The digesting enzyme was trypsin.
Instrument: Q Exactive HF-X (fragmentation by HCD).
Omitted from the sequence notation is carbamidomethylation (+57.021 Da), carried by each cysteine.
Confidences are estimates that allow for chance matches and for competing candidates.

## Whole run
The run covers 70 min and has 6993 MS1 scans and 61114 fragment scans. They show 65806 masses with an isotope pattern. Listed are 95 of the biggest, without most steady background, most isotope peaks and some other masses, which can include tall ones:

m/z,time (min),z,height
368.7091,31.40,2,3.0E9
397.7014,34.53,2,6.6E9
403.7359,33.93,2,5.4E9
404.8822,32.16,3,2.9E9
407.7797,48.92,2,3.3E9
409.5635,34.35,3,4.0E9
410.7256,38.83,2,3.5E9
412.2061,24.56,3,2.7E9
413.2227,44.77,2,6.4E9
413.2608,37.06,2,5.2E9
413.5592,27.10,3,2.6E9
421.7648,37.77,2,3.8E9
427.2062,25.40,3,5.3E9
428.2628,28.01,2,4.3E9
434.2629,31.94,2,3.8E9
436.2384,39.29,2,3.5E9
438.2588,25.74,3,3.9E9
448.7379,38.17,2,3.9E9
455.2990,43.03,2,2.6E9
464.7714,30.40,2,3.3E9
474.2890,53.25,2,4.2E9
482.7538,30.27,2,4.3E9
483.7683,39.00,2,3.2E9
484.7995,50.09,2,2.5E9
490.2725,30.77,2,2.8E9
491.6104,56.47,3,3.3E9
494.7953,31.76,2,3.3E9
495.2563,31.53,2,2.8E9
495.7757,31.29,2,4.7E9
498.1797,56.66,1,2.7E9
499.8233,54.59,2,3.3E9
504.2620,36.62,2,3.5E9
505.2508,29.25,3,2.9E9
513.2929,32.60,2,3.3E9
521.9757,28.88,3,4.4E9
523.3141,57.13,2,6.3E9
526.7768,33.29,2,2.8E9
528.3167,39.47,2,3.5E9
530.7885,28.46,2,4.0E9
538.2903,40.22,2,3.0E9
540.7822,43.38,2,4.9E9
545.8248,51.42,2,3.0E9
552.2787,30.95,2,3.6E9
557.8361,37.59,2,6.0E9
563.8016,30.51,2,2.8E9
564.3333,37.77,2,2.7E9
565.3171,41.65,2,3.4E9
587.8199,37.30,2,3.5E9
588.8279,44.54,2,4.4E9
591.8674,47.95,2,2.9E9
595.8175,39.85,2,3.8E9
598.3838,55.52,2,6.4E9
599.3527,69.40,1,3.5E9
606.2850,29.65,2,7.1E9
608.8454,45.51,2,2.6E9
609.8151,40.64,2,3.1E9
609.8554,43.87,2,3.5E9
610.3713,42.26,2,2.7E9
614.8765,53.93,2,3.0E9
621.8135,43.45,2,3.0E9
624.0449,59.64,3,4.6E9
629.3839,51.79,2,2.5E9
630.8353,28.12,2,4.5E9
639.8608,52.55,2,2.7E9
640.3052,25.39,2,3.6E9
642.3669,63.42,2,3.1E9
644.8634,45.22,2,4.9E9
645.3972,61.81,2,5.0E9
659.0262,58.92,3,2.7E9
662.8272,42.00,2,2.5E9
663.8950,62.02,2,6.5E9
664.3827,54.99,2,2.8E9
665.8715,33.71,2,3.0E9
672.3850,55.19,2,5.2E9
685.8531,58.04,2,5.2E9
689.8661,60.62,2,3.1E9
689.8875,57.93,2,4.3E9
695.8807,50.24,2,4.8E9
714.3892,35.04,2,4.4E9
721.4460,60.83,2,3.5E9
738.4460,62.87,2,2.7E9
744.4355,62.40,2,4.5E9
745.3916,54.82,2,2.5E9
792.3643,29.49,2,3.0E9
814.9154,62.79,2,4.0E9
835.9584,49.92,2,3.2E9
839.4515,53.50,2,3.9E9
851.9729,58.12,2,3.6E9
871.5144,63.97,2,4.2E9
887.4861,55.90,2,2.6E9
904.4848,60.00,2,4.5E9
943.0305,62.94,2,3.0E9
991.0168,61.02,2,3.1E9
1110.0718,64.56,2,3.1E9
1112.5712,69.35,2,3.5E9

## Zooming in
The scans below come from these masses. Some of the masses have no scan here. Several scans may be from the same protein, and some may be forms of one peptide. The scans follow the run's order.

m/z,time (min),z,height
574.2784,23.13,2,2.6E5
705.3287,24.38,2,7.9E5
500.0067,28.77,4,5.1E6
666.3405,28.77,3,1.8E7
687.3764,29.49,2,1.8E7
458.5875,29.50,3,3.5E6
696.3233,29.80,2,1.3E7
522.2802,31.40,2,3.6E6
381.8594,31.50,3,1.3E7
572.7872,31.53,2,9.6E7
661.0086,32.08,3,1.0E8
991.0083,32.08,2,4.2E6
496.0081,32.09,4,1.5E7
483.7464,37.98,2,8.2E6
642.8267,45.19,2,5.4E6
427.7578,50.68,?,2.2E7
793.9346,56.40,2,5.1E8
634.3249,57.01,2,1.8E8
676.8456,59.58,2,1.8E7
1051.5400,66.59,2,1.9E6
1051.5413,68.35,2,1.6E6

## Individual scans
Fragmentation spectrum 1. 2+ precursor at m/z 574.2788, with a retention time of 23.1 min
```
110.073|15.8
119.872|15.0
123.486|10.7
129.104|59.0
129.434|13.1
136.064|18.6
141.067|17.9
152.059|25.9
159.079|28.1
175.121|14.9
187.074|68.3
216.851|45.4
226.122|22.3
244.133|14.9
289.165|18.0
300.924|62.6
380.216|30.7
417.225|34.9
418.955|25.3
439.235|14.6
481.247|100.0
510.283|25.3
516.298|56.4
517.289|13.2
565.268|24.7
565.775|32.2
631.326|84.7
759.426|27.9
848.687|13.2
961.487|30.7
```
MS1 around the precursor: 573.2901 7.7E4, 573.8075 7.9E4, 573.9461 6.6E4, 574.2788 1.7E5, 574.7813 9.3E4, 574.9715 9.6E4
Annotation:
175.121  y1 +R
289.165  y2 +N
417.225  y3 +Q
516.298  y4 +V
631.326  y5 +D
759.426  y6 +K
380.216  y6 2+
961.487  y8 +SD
481.247  y8 2+
187.074  b2 +GE
159.079  a2
565.268  precursor-H2O 2+
244.133  int(DK)
Proposed peptide: GESDKDVQNR
Posterior probability: 99%
Source protein: Histidine phosphatase family protein (MX635_00610, A0AAW8R5M4)

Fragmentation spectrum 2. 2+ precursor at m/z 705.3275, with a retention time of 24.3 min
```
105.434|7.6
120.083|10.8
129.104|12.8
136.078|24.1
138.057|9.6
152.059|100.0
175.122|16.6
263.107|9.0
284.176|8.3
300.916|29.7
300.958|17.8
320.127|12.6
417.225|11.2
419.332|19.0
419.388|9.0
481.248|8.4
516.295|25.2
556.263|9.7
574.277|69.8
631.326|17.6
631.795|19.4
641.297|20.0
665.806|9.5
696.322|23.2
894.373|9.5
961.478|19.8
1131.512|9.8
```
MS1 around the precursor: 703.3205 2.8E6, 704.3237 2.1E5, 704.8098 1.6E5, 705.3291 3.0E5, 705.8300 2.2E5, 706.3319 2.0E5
Compared with scan 1, this peptide measures about 262.10 Da heavier. The peaks in common include that scan's y1, y3, y4, y5, y8 and y8 2+.
Annotation:
175.122  y1 +R
417.225  y3 +QN
516.295  y4 +V
631.326  y5 +D
961.478  y8 +SDK
481.248  y8 2+
574.277  y10 2+ +GE
631.795  y11 2+ +N(deam)
263.107  b2 +FN(deam)
320.127  b3 +G
894.373  b8
696.322  precursor-H2O 2+
120.083  Imm-F
Proposed peptide: FN(deam)GESDKDVQNR
Posterior probability: 99%
Source protein: Histidine phosphatase family protein (MX635_00610, A0AAW8R5M4)

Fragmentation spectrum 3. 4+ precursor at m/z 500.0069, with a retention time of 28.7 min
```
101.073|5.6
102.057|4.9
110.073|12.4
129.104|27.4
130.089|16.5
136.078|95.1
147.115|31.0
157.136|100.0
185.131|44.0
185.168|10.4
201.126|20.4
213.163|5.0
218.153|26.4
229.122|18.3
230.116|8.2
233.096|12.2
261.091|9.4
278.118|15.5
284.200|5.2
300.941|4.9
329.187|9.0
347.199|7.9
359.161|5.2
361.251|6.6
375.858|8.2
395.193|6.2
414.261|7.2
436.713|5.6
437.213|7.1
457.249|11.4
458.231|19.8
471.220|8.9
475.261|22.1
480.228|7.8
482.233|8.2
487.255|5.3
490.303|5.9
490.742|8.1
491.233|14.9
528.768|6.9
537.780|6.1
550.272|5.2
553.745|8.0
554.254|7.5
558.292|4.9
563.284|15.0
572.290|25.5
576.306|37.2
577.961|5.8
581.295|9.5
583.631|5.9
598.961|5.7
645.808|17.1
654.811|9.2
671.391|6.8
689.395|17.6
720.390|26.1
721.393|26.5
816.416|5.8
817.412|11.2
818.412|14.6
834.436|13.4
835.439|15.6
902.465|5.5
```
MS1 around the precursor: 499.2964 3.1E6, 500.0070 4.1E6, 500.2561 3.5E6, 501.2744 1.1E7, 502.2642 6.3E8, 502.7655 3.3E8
Annotation:
147.115  y1 +K
218.153  y2 +A
347.199  y3 +E
475.261  y4 +Q
576.306  y5 +T
689.395  y6 +L
185.131  b2 +AL
284.200  b3 +V
487.255  b9 2+
537.780  b10 2+ +T
581.295  b11 2+ +S
654.811  b12 2+ +M(ox)
129.104  y1-H2O
130.089  y1-NH3
201.126  y2-NH3
329.187  y3-H2O
457.249  y4-H2O
458.231  y4-NH3
558.292  y5-H2O
671.391  y6-H2O
818.412  y7-H2O
528.768  b10-H2O 2+
572.290  b11-H2O 2+
645.808  b12-H2O 2+
157.136  a2
185.168  int(LV-CO)
213.163  int(LV)
229.122  int(VE)
230.116  int(QT)
359.161  int(TQE)
101.073  Imm-Q
102.057  Imm-E
110.073  Imm-H
Proposed peptide: ALVEAHHSQTSM(ox)LTQEAK
Posterior probability: 99%
Source protein: PTS lactose/cellobiose transporter subunit IIA (CKN69_01830, A0A4R9CKQ2)

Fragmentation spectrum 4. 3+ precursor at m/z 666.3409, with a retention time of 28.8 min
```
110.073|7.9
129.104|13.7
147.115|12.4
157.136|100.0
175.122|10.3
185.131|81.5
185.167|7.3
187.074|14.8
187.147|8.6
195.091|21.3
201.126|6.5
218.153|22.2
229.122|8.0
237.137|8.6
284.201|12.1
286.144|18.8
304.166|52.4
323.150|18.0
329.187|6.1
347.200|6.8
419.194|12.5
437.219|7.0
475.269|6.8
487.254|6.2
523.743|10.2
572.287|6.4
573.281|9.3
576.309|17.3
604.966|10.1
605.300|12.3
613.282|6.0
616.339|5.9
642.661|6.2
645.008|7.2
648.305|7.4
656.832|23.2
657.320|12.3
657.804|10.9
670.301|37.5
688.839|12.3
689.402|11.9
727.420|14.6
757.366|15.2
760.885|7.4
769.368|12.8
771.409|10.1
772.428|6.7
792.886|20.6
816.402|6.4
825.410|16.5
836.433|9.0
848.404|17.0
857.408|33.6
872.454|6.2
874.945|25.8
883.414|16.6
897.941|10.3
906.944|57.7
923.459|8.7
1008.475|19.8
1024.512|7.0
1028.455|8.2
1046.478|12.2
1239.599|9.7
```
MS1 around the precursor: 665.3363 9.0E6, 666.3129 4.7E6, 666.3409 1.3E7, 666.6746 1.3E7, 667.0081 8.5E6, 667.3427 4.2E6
Same neutral mass as scan 3, at another charge and at about the same time. Recurring here: that scan's b2, b3, b9 2+, y1, y2, y3 and y5.
Annotation:
147.115  y1 +K
218.153  y2 +A
347.200  y3 +E
576.309  y5 +TQ
836.433  y7 +M(ox)L
923.459  y8 +S
1024.512  y9 +T
1239.599  y11 +SQ
688.839  y12 2+ +H
757.366  y13 2+ +H
792.886  y14 2+ +A
857.408  y15 2+ +E
906.944  y16 2+ +V
604.966  y16 3+
642.661  y17 3+ +L
185.131  b2 +AL
284.201  b3 +V
487.254  b9 2+
129.104  y1-H2O
201.126  y2-NH3
329.187  y3-H2O
772.428  y7-CH4SO
760.885  y14-CH4SO 2+
825.410  y15-CH4SO 2+
848.404  y15-H2O 2+
874.945  y16-CH4SO 2+
897.941  y16-H2O 2+
572.287  b11-H2O 2+
157.136  a2
645.008  precursor-CH4SO 3+
229.122  int(VE)
437.219  int(VEAH)
110.073  Imm-H
605.300  y16 3+ isotope
Proposed peptide: ALVEAHHSQTSM(ox)LTQEAK
Posterior probability: 99%
Source protein: PTS lactose/cellobiose transporter subunit IIA (CKN69_01830, A0A4R9CKQ2)

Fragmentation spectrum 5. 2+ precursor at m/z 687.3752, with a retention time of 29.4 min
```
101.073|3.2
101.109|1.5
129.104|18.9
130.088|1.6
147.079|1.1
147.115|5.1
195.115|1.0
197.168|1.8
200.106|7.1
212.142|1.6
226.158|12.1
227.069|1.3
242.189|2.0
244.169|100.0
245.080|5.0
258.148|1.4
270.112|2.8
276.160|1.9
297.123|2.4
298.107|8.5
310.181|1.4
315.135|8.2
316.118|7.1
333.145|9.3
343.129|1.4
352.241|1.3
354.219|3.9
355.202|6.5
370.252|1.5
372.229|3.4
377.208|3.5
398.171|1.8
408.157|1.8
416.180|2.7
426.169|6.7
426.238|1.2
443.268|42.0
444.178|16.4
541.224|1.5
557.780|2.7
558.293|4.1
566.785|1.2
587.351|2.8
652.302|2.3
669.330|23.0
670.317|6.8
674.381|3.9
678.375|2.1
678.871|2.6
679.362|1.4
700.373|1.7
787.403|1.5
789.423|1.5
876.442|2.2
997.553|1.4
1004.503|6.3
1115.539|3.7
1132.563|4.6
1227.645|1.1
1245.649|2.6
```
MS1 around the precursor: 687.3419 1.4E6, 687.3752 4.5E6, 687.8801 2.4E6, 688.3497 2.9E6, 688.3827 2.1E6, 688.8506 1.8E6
Annotation:
147.115  y1 +K
276.160  y2 +E
377.208  y3 +T
587.351  y5 +PL
674.381  y6 +S
876.442  y8 +SD
1004.503  y10 +GA
1132.563  y11 +Q
566.785  y11 2+
1245.649  y12 +I
242.189  b2 +KI
370.252  b3 +Q
700.373  b7
787.403  b8 +S
997.553  b10 +PL
1227.645  b12 +TE
129.104  y1-H2O
130.088  y1-NH3
258.148  y2-H2O
1115.539  y11-NH3
557.780  y11-H2O 2+
352.241  b3-H2O
101.109  a1
678.375  precursor-H2O 2+
101.073  Imm-Q
678.871  precursor-H2O 2+ isotope
Proposed peptide: KIQGASDSPLTEK
Posterior probability: 90%
Source protein: Histidine phosphatase family protein (MX635_00610, A0AAW8R5M4)

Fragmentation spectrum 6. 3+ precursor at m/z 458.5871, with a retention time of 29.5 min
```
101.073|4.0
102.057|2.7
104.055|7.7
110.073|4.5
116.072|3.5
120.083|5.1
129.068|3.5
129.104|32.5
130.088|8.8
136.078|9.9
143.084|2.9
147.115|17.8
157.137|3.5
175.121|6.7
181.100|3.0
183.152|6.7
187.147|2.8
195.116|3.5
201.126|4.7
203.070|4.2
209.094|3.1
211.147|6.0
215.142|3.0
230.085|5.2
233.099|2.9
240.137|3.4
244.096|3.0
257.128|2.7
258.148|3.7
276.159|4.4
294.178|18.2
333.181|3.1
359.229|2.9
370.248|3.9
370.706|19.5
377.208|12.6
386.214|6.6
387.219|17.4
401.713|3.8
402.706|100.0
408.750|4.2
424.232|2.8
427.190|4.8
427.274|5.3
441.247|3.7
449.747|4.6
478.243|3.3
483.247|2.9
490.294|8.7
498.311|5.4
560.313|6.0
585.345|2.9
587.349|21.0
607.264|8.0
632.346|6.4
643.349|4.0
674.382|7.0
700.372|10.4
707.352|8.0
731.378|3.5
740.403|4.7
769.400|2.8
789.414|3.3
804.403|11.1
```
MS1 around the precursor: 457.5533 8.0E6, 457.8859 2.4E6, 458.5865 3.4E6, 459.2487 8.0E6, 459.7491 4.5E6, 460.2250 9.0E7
Same neutral mass as scan 5, in a different charge state and at about the same time. Shared peaks include that scan's b3, b7, y1, y2, y3, y5 and y6.
Annotation:
147.115  y1 +K
276.159  y2 +E
377.208  y3 +T
490.294  y4 +L
587.349  y5 +P
294.178  y5 2+
674.382  y6 +S
789.414  y7 +D
370.248  b3 +KIQ
427.274  b4 +G
498.311  b5 +A
585.345  b6 +S
700.372  b7 +D
129.104  y1-H2O
130.088  y1-NH3
258.148  y2-H2O
769.400  b8-H2O
257.128  int(QGA)
101.073  Imm-Q
102.057  Imm-E
Proposed peptide: KIQGASDSPLTEK
Posterior probability: 99%
Source protein: Histidine phosphatase family protein (MX635_00610, A0AAW8R5M4)

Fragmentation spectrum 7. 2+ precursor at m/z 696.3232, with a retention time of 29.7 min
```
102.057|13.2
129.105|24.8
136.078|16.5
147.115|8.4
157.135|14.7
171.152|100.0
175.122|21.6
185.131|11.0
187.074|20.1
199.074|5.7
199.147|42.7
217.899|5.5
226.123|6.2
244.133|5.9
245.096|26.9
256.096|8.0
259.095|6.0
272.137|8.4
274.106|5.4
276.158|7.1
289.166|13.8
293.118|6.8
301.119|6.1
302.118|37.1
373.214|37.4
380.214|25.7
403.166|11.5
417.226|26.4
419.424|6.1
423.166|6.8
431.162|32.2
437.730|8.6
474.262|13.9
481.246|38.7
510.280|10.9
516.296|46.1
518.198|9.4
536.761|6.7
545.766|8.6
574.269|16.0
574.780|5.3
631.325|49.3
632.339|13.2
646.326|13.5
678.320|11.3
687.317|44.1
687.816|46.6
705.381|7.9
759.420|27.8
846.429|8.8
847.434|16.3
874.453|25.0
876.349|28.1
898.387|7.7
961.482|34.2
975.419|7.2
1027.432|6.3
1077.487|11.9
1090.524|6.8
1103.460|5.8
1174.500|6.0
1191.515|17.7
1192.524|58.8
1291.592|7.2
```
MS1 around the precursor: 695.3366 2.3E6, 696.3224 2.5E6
Compared with scan 2, the neutral mass is about 18.01 Da lighter. Shared peaks include that scan's y1, y3, y4, y5, y8 and y8 2+. Moved by the same mass: that scan's b2 to 245.096, b3 to 302.118, b8 to 876.349.
Annotation:
175.122  y1 +R
289.166  y2 +N
417.226  y3 +Q
516.296  y4 +V
631.325  y5 +D
759.420  y6 +K
380.214  y6 2+
874.453  y7 +D
437.730  y7 2+
961.482  y8 +S
481.246  y8 2+
1090.524  y9 +E
545.766  y9 2+
245.096  b2 +FN(-nh3)
302.118  b3 +G
431.162  b4 +E
518.198  b5 +S
876.349  b8 +DKD
975.419  b9 +V
272.137  y2-NH3
536.761  y9-H2O 2+
403.166  a4
687.317  precursor-H2O 2+
687.816  precursor-NH3 2+
187.074  int(GE)
244.133  int(DK)
256.096  int(GES-H2O)
274.106  int(GES)
102.057  Imm-E
Proposed peptide: FN(-nh3)GESDKDVQNR
Posterior probability: 75%
Source protein: Histidine phosphatase family protein (MX635_00610, A0AAW8R5M4), if the peptide is right

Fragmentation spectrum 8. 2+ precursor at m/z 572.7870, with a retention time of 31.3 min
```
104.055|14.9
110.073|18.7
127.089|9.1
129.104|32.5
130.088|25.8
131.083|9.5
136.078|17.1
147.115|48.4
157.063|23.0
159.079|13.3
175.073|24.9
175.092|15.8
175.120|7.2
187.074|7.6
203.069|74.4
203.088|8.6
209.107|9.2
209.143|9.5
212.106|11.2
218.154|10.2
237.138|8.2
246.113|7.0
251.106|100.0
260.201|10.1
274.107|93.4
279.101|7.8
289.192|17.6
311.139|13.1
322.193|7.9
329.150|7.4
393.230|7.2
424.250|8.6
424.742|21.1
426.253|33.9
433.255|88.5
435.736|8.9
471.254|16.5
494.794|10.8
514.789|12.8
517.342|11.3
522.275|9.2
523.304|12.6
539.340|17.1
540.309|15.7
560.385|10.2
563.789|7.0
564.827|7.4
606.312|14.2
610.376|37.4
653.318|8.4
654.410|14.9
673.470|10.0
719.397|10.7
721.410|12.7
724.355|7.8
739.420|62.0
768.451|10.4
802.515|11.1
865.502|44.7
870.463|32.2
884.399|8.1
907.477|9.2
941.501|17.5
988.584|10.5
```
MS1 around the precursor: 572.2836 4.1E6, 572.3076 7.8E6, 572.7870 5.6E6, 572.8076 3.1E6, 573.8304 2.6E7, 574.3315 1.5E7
Annotation:
147.115  y1 +K
218.154  y2 +A
289.192  y3 +A
426.253  y4 +H
539.340  y5 +I
610.376  y6 +A
739.420  y7 +E
870.463  y8 +M
435.736  y8 2+
941.501  y9 +A
471.254  y9 2+
203.069  b2 +SD
274.107  b3 +A
129.104  y1-H2O
130.088  y1-NH3
721.410  y7-H2O
175.073  a2
246.113  a3
159.079  int(DA-CO)
175.092  int(AM-CO)
187.074  int(DA)
203.088  int(AM)
209.107  int(HA)
322.193  int(AIH)
393.230  int(AIHA)
104.055  Imm-M
110.073  Imm-H
Proposed peptide: SDAMEAIHAAK selected as M+1
Posterior probability: 99%
Source protein: PTS lactose/cellobiose transporter subunit IIA (CKN69_01830, A0A4R9CKQ2)

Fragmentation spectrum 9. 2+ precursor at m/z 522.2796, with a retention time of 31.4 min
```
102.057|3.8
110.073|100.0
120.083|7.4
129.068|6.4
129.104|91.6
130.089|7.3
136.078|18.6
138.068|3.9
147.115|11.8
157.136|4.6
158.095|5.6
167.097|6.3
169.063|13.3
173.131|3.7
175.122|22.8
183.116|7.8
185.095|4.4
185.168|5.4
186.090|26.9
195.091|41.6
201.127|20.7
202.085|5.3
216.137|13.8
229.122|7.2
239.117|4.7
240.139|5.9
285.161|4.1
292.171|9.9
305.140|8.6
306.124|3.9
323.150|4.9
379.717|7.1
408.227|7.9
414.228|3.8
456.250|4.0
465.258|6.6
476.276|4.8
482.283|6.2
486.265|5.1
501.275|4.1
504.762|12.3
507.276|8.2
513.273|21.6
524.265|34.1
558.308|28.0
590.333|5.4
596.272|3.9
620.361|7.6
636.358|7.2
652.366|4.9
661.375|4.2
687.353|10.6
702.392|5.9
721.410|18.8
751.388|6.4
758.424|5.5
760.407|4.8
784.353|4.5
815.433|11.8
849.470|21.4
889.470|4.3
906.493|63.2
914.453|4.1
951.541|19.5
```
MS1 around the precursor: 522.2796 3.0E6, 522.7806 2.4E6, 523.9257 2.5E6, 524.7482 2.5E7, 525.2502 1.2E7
Annotation:
175.122  y1 +R
507.276  y4 +FNA
620.361  y5 +L
721.410  y6 +T
849.470  y7 +Q
906.493  y8 +G
195.091  b2 +HG
323.150  b3 +Q
158.095  y1-NH3
889.470  y8-NH3
305.140  b3-H2O
306.124  b3-NH3
167.097  a2
513.273  precursor-H2O 2+
110.073  Imm-H
120.083  Imm-F
Proposed peptide: HGQTLFNAR
Posterior probability: 99%
Source protein: Histidine phosphatase family protein (MX635_00610, A0AAW8R5M4)

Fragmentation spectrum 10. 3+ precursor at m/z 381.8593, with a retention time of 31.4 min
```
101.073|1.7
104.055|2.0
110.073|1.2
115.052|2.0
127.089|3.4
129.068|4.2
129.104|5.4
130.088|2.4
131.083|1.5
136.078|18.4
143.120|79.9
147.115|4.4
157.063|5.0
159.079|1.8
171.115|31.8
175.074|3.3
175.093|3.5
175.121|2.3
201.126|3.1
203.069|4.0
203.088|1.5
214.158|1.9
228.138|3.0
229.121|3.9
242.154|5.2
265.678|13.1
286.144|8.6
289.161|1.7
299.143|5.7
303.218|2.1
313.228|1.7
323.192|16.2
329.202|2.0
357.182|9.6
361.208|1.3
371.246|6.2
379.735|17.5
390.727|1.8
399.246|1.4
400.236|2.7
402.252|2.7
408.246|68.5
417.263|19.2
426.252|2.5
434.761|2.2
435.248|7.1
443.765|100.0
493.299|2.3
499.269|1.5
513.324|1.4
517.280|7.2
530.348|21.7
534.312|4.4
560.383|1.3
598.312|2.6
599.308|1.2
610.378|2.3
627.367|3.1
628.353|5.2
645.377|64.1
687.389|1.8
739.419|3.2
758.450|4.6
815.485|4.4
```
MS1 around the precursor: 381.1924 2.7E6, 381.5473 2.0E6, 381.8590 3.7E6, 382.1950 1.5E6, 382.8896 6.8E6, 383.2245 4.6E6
Annotation:
147.115  y1 +K
426.252  y4 +HAA
610.378  y6 +AI
739.419  y7 +E
203.069  b2 +SD
129.104  y1-H2O
130.088  y1-NH3
201.126  y2-NH3
361.208  y7-H2O 2+
175.074  a2
104.055  Imm-M
110.073  Imm-H
Proposed peptide: SDAMEAIHAAK
Posterior probability: 90%
Source protein: PTS lactose/cellobiose transporter subunit IIA (CKN69_01830, A0A4R9CKQ2)

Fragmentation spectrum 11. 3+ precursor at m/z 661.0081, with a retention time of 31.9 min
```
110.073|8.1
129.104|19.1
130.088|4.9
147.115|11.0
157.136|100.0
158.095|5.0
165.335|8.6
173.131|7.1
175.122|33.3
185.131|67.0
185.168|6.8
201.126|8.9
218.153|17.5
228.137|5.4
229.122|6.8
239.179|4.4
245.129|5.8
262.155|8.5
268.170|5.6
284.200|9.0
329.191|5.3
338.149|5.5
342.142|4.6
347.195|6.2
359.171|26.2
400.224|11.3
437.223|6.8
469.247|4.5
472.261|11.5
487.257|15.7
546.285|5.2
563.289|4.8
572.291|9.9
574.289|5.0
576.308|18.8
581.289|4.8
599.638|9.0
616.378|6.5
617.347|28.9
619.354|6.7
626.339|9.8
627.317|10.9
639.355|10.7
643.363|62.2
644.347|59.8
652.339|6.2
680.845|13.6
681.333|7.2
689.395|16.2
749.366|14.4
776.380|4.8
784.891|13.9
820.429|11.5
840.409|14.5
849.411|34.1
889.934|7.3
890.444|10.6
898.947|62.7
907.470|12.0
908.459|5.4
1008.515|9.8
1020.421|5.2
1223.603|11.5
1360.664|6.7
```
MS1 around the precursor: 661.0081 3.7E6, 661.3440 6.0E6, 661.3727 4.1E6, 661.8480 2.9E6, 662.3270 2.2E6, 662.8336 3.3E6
Against scan 3, this peptide measures about 16.00 Da lighter. Shared peaks include scan 3's b3, b9 2+, b11 2+, y1, y2, y3, y5 and y6.
Annotation:
147.115  y1 +K
218.153  y2 +A
347.195  y3 +E
576.308  y5 +TQ
689.395  y6 +L
820.429  y7 +M
907.470  y8 +S
1008.515  y9 +T
1223.603  y11 +SQ
1360.664  y12 +H
680.845  y12 2+
749.366  y13 2+ +H
784.891  y14 2+ +A
849.411  y15 2+ +E
898.947  y16 2+ +V
185.131  b2 +AL
284.200  b3 +V
487.257  b9 2+
581.289  b11 2+ +TS
129.104  y1-H2O
130.088  y1-NH3
201.126  y2-NH3
329.191  y3-H2O
229.122  y4-H2O 2+
890.444  y8-NH3
776.380  y14-NH3 2+
840.409  y15-H2O 2+
889.934  y16-H2O 2+
572.291  b11-H2O 2+
157.136  a2
338.149  int(EAH)
437.223  int(VEAH)
110.073  Imm-H
Proposed peptide: ALVEAHHSQTSMLTQEAK
Posterior probability: 99%
Source protein: PTS lactose/cellobiose transporter subunit IIA (CKN69_01830, A0A4R9CKQ2)

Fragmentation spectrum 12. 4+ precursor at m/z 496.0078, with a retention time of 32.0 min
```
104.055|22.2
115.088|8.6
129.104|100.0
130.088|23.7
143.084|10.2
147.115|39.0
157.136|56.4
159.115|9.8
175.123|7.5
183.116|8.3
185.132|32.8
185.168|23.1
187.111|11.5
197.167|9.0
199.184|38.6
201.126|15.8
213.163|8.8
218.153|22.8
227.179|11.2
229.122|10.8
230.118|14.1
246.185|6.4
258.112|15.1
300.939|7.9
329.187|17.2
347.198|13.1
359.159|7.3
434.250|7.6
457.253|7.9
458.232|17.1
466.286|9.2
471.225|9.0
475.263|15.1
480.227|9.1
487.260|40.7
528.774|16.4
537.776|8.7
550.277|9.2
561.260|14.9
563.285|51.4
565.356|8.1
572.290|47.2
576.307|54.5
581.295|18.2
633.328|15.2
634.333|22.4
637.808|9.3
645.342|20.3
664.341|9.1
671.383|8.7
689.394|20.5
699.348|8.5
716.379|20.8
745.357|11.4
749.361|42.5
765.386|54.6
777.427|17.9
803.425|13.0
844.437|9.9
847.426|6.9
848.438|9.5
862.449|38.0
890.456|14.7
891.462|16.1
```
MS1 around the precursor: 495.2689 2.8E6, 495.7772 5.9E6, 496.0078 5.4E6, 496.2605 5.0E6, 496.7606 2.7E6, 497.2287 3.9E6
The same neutral mass as scan 11, in a different charge state and at about the same time. The peaks in common include scan 11's b2, b11 2+, y1, y2, y3, y5 and y6.
Annotation:
147.115  y1 +K
218.153  y2 +A
347.198  y3 +E
475.263  y4 +Q
576.307  y5 +T
689.394  y6 +L
185.132  b2 +AL
537.776  b10 2+
581.295  b11 2+ +S
129.104  y1-H2O
130.088  y1-NH3
201.126  y2-NH3
329.187  y3-H2O
458.232  y4-NH3
671.383  y6-H2O
528.774  b10-H2O 2+
572.290  b11-H2O 2+
637.808  b12-H2O 2+
157.136  a2
185.168  int(LV-CO)
213.163  int(LV)
229.122  int(VE)
230.118  int(QT)
258.112  int(QE)
359.159  int(TQE)
104.055  Imm-M
Proposed peptide: ALVEAHHSQTSMLTQEAK
Posterior probability: 99%
Source protein: PTS lactose/cellobiose transporter subunit IIA (CKN69_01830, A0A4R9CKQ2)
Another precursor seems to contribute: KLDAEGMVK [z=2] - y2 246.185, y4 434.250, y6 634.333, y7 749.361, b8 844.437, y8 862.449

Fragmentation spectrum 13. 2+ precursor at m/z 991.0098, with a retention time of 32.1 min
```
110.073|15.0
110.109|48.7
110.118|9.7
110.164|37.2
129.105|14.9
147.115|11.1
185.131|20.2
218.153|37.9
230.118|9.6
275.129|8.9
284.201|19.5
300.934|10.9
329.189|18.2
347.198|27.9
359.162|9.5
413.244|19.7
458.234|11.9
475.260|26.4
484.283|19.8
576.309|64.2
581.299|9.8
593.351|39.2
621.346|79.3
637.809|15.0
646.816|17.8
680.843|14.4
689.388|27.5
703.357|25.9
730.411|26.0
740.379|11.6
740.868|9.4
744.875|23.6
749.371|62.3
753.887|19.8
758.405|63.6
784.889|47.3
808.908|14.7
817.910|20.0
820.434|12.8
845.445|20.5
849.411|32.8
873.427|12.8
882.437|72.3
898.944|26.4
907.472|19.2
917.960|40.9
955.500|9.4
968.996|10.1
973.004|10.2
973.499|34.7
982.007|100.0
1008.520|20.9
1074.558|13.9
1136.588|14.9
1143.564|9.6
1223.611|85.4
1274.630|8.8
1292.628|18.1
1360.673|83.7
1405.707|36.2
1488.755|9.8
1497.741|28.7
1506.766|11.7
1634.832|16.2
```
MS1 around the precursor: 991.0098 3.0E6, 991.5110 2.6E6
Same neutral mass as scan 11, at another charge and at about the same time. Recurring here: scan 11's y9, y11, y12, y12 2+, y13 2+, y14 2+, y15 2+ and y16 2+.
Annotation:
147.115  y1 +K
218.153  y2 +A
347.198  y3 +E
475.260  y4 +Q
576.309  y5 +T
689.388  y6 +L
820.434  y7 +M
907.472  y8 +S
1008.520  y9 +T
1136.588  y10 +Q
1223.611  y11 +S
1360.673  y12 +H
680.843  y12 2+
1497.741  y13 +H
749.371  y13 2+
784.889  y14 2+ +A
849.411  y15 2+ +E
898.944  y16 2+ +V
955.500  y17 2+ +L
185.131  b2 +AL
284.201  b3 +V
413.244  b4 +E
484.283  b5 +A
621.346  b6 +H
758.405  b7 +H
845.445  b8 +S
973.499  b9 +Q
1074.558  b10 +T
581.299  b11 2+ +S
1292.628  b12 +M
646.816  b12 2+
1405.707  b13 +L
703.357  b13 2+
1506.766  b14 +T
753.887  b14 2+
1634.832  b15 +Q
817.910  b15 2+
882.437  b16 2+ +E
917.960  b17 2+ +A
129.105  y1-H2O
329.189  y3-H2O
458.234  y4-NH3
1143.564  b11-H2O
637.809  b12-H2O 2+
1488.755  b14-H2O
744.875  b14-H2O 2+
808.908  b15-H2O 2+
873.427  b16-H2O 2+
593.351  a6
730.411  a7
982.007  precursor-H2O 2+
230.118  int(QT)
275.129  int(HH)
359.162  int(TQE)
110.073  Imm-H
Proposed peptide: ALVEAHHSQTSMLTQEAK
Posterior probability: 99%
Source protein: PTS lactose/cellobiose transporter subunit IIA (CKN69_01830, A0A4R9CKQ2)

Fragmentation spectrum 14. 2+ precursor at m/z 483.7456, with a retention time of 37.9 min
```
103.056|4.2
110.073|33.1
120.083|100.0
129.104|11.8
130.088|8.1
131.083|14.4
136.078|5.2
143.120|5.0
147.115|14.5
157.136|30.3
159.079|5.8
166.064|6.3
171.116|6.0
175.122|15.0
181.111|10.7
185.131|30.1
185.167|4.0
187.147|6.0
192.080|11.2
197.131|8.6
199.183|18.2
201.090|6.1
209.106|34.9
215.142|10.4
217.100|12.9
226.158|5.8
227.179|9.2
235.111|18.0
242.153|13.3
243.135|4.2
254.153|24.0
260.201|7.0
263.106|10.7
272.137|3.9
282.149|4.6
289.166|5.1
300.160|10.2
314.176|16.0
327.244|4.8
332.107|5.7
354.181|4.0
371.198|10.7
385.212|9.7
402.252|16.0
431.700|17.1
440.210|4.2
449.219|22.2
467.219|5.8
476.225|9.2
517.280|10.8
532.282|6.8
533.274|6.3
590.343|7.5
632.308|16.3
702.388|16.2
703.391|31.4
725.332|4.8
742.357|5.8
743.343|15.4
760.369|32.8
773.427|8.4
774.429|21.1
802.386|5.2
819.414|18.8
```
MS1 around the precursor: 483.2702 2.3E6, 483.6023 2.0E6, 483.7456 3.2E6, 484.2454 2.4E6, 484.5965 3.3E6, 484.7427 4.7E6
Annotation:
147.115  y1 +K
260.201  y2 +L
590.343  y5 +GCI
819.414  y7 +DN
263.106  b2 +FD
129.104  y1-H2O
130.088  y1-NH3
802.386  y7-NH3
235.111  a2
332.107  int(NGC)
120.083  Imm-F
Proposed peptide: FDNGCILK
Posterior probability: 85%
Source protein: Histidine phosphatase family protein (MX635_00610, A0AAW8R5M4)

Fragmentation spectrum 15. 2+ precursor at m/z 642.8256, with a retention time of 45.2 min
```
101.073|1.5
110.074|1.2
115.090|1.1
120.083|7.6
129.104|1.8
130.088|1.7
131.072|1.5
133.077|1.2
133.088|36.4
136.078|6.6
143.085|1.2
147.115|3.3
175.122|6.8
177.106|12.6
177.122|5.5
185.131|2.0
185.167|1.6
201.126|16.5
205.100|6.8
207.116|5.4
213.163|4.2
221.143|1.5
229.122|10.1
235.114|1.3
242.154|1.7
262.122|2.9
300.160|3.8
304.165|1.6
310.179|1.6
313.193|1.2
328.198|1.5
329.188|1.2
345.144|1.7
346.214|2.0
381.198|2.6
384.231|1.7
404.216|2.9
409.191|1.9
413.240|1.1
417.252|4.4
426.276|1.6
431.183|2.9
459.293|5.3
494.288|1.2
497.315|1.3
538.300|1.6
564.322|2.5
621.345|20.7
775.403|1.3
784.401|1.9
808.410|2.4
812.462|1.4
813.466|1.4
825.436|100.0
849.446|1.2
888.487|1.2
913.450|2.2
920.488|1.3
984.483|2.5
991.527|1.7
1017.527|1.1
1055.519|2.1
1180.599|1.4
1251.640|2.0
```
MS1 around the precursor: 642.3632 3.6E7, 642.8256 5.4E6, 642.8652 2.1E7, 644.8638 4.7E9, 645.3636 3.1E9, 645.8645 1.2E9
Annotation:
147.115  y1 +K
310.179  y2 +Y
538.300  y4 +DL
784.401  y6 +M(ox)V
913.450  y7 +E
984.483  y8 +A
1055.519  y9 +A
229.122  b2 +DL
300.160  b3 +A
129.104  y1-H2O
130.088  y1-NH3
849.446  y7-CH4SO
920.488  y8-CH4SO
991.527  y9-CH4SO
201.126  a2
136.078  Imm-Y
Proposed peptide: DLAAEM(ox)VDLYK selected as M+1
Posterior probability: 85%
Source protein: PTS lactose/cellobiose transporter subunit IIA (CKN69_01830, A0A4R9CKQ2)

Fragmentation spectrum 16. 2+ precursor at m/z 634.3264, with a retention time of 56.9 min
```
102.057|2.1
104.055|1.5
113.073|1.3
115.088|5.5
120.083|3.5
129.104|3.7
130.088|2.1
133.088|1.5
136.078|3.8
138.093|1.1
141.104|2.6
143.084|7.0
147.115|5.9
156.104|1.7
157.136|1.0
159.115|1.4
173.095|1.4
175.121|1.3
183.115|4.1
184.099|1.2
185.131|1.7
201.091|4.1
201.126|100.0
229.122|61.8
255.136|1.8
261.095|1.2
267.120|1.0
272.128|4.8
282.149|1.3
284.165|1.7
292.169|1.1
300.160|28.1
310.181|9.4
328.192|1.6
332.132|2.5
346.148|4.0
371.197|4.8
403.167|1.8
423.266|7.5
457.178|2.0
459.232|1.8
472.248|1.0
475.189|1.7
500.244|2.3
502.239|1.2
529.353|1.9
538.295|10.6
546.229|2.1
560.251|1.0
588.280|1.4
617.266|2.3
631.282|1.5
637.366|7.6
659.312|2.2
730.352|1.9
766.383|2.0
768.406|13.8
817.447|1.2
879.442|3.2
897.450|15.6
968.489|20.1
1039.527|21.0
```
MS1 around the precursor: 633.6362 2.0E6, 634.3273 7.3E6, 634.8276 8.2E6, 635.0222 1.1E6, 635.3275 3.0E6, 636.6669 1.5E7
Annotation:
147.115  y1 +K
310.181  y2 +Y
423.266  y3 +L
538.295  y4 +D
637.366  y5 +V
768.406  y6 +M
897.450  y7 +E
968.489  y8 +A
1039.527  y9 +A
229.122  b2 +DL
300.160  b3 +A
371.197  b4 +A
500.244  b5 +E
631.282  b6 +M
730.352  b7 +V
129.104  y1-H2O
130.088  y1-NH3
292.169  y2-H2O
879.442  y7-H2O
282.149  b3-H2O
201.126  a2
472.248  a5
115.088  int(AA-CO)
143.084  int(AA)
157.136  int(LA-CO)
173.095  int(AE-CO)
185.131  int(LA)
201.091  int(AE)
261.095  int(EM)
272.128  int(AAE)
328.192  int(VDL)
332.132  int(AEM)
346.148  int(MVD)
403.167  int(AAEM)
459.232  int(MVDL)
475.189  int(EMVD)
102.057  Imm-E
104.055  Imm-M
136.078  Imm-Y
Proposed peptide: DLAAEMVDLYK
Posterior probability: 99%
Source protein: PTS lactose/cellobiose transporter subunit IIA (CKN69_01830, A0A4R9CKQ2)

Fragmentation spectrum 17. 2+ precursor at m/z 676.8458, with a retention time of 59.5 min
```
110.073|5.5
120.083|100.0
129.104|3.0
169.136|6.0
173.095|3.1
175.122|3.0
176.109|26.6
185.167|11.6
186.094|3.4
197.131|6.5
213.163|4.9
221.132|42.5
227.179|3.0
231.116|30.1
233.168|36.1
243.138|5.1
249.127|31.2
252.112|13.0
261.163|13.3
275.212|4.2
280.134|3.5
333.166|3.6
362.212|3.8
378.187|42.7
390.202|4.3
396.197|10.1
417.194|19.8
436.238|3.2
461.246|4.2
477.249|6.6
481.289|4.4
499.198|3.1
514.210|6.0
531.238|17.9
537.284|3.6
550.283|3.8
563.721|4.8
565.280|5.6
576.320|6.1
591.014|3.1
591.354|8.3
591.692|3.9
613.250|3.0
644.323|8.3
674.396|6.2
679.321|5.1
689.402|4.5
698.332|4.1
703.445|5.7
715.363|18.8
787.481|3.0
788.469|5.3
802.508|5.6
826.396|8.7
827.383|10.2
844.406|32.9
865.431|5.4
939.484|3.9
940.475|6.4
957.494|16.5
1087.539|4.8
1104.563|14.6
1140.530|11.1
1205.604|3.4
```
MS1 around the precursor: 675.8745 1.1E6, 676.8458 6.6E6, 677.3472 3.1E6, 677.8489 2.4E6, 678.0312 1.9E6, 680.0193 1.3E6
Annotation:
280.134  y2 +NF
417.194  y3 +H
531.238  y4 +N
644.323  y5 +I
715.363  y6 +A
844.406  y7 +E
957.494  y8 +I
1104.563  y9 +F
1205.604  y10 +T
249.127  b2 +FT
396.197  b3 +F
537.284  b9 2+
514.210  y4-NH3
698.332  y6-NH3
826.396  y7-H2O
827.383  y7-NH3
939.484  y8-H2O
1087.539  y9-NH3
231.116  b2-H2O
378.187  b3-H2O
221.132  a2
233.168  int(FI-CO)
243.138  int(IE)
252.112  int(NH)
261.163  int(FI)
362.212  int(TFI)
436.238  int(AINH)
461.246  int(FIEA)
110.073  Imm-H
120.083  Imm-F
Proposed peptide: FTFIEAINHNF
Posterior probability: 99%
Source protein: Histidine phosphatase family protein (MX635_00610, A0AAW8R5M4)

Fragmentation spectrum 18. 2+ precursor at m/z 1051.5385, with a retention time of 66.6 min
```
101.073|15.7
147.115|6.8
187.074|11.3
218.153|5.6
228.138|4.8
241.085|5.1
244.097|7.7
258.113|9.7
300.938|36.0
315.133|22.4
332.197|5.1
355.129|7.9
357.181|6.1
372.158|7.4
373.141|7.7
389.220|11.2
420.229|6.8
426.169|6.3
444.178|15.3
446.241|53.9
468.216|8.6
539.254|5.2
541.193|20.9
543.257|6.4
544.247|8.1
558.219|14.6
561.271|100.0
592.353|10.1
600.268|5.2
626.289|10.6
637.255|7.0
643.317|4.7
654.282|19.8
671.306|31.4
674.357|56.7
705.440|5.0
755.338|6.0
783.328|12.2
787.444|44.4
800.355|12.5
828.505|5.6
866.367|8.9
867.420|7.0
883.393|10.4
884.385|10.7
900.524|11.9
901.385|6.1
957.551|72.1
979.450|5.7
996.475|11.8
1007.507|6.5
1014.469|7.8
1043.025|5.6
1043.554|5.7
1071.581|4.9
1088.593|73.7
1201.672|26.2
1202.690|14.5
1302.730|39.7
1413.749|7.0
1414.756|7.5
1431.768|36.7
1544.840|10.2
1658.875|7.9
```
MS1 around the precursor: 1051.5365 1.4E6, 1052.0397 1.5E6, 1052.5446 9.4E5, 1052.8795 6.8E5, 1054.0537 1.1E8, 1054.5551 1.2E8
Annotation:
147.115  y1 +K
218.153  y2 +A
332.197  y3 +N
389.220  y4 +G
446.241  y5 +G
561.271  y6 +N(deam)
674.357  y7 +I
787.444  y8 +I
900.524  y9 +L
957.551  y10 +G
1088.593  y11 +M
1201.672  y12 +I
1302.730  y13 +T
1431.768  y14 +E
1544.840  y15 +L
1658.875  y16 +N
187.074  b2 +AD
315.133  b3 +Q
444.178  b4 +E
558.219  b5 +N
671.306  b6 +L
800.355  b7 +E
901.385  b8 +T
1014.469  b9 +I
544.247  y6-NH3
1071.581  y11-NH3
1413.749  y14-H2O
1414.756  y14-NH3
1007.507  y19-NH3 2+
426.169  b4-H2O
541.193  b5-NH3
654.282  b6-NH3
783.328  b7-NH3
883.393  b8-H2O
884.385  b8-NH3
996.475  b9-H2O
643.317  a6
1043.025  precursor-NH3 2+
228.138  int(NL)
244.097  int(DQ)
258.113  int(QE)
355.129  int(DQE-H2O)
357.181  int(ENL)
372.158  int(QEN)
373.141  int(DQE)
101.073  Imm-Q
Proposed peptide: ADQENLETIMGLIIN(deam)GGNAK
Posterior probability: 99%
Source protein: PTS lactose/cellobiose transporter subunit IIA (CKN69_01830, A0A4R9CKQ2)

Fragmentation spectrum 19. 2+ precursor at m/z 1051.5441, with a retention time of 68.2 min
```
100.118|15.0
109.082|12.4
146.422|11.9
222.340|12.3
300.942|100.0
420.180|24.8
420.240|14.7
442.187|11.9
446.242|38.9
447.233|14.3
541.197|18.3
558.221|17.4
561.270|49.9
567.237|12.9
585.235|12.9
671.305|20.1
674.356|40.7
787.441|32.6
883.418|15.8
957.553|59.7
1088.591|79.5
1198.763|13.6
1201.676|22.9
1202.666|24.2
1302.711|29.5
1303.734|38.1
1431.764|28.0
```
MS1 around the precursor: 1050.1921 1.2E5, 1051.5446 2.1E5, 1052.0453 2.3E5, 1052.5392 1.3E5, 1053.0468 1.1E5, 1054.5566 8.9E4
The same precursor as scan 18, but 2 min later. Recurring here: scan 18's y6, y7, y8, y10, y11, y12, y13 and y14.
Annotation:
446.242  y5
561.270  y6 +N(deam)
674.356  y7 +I
787.441  y8 +I
957.553  y10 +GL
1088.591  y11 +M
1201.676  y12 +I
1302.711  y13 +T
1431.764  y14 +E
558.221  b5
671.305  b6 +L
541.197  b5-NH3
Proposed peptide: ADQENLETIMGLIIN(deam)GGNAK
Posterior probability: 98%
Source protein: PTS lactose/cellobiose transporter subunit IIA (CKN69_01830, A0A4R9CKQ2)

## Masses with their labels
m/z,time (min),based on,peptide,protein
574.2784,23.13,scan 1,GESDKDVQNR,Histidine phosphatase family protein (A0AAW8R5M4)
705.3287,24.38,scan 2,FN(deam)GESDKDVQNR,Histidine phosphatase family protein (A0AAW8R5M4)
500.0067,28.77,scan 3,ALVEAHHSQTSM(ox)LTQEAK,PTS lactose/cellobiose transporter subunit IIA (A0A4R9CKQ2)
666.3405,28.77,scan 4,ALVEAHHSQTSM(ox)LTQEAK,PTS lactose/cellobiose transporter subunit IIA (A0A4R9CKQ2)
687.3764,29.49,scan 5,KIQGASDSPLTEK,Histidine phosphatase family protein (A0AAW8R5M4)
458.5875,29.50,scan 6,KIQGASDSPLTEK,Histidine phosphatase family protein (A0AAW8R5M4)
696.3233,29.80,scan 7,FN(-nh3)GESDKDVQNR (uncertain),"Histidine phosphatase family protein (A0AAW8R5M4), if the peptide is right"
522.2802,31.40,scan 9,HGQTLFNAR,Histidine phosphatase family protein (A0AAW8R5M4)
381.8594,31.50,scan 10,SDAMEAIHAAK,PTS lactose/cellobiose transporter subunit IIA (A0A4R9CKQ2)
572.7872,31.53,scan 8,SDAMEAIHAAK selected as M+1,PTS lactose/cellobiose transporter subunit IIA (A0A4R9CKQ2)
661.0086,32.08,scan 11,ALVEAHHSQTSMLTQEAK,PTS lactose/cellobiose transporter subunit IIA (A0A4R9CKQ2)
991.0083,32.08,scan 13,ALVEAHHSQTSMLTQEAK,PTS lactose/cellobiose transporter subunit IIA (A0A4R9CKQ2)
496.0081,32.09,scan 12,ALVEAHHSQTSMLTQEAK,PTS lactose/cellobiose transporter subunit IIA (A0A4R9CKQ2)
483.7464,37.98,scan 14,FDNGCILK,Histidine phosphatase family protein (A0AAW8R5M4)
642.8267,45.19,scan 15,DLAAEM(ox)VDLYK selected as M+1,PTS lactose/cellobiose transporter subunit IIA (A0A4R9CKQ2)
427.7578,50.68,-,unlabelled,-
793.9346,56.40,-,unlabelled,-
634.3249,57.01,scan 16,DLAAEMVDLYK,PTS lactose/cellobiose transporter subunit IIA (A0A4R9CKQ2)
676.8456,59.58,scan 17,FTFIEAINHNF,Histidine phosphatase family protein (A0AAW8R5M4)
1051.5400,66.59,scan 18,ADQENLETIMGLIIN(deam)GGNAK,PTS lactose/cellobiose transporter subunit IIA (A0A4R9CKQ2)
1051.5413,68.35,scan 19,ADQENLETIMGLIIN(deam)GGNAK,PTS lactose/cellobiose transporter subunit IIA (A0A4R9CKQ2)

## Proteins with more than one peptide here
- Scans 1, 2, 5, 6, 9, 14 and 17: 6 peptides of Histidine phosphatase family protein (MX635_00610, A0AAW8R5M4). These scans cover residues 10-18, 20-32, 113-124, 168-175 and 183-193 of its 193 residues. Scan 7 may belong here too.
- Scans 3, 4, 8, 10, 11, 12, 13, 15, 16, 18 and 19: 4 peptides of PTS lactose/cellobiose transporter subunit IIA (CKN69_01830, A0A4R9CKQ2). These scans cover residues 2-32, 49-66 and 91-101 of its 109 residues.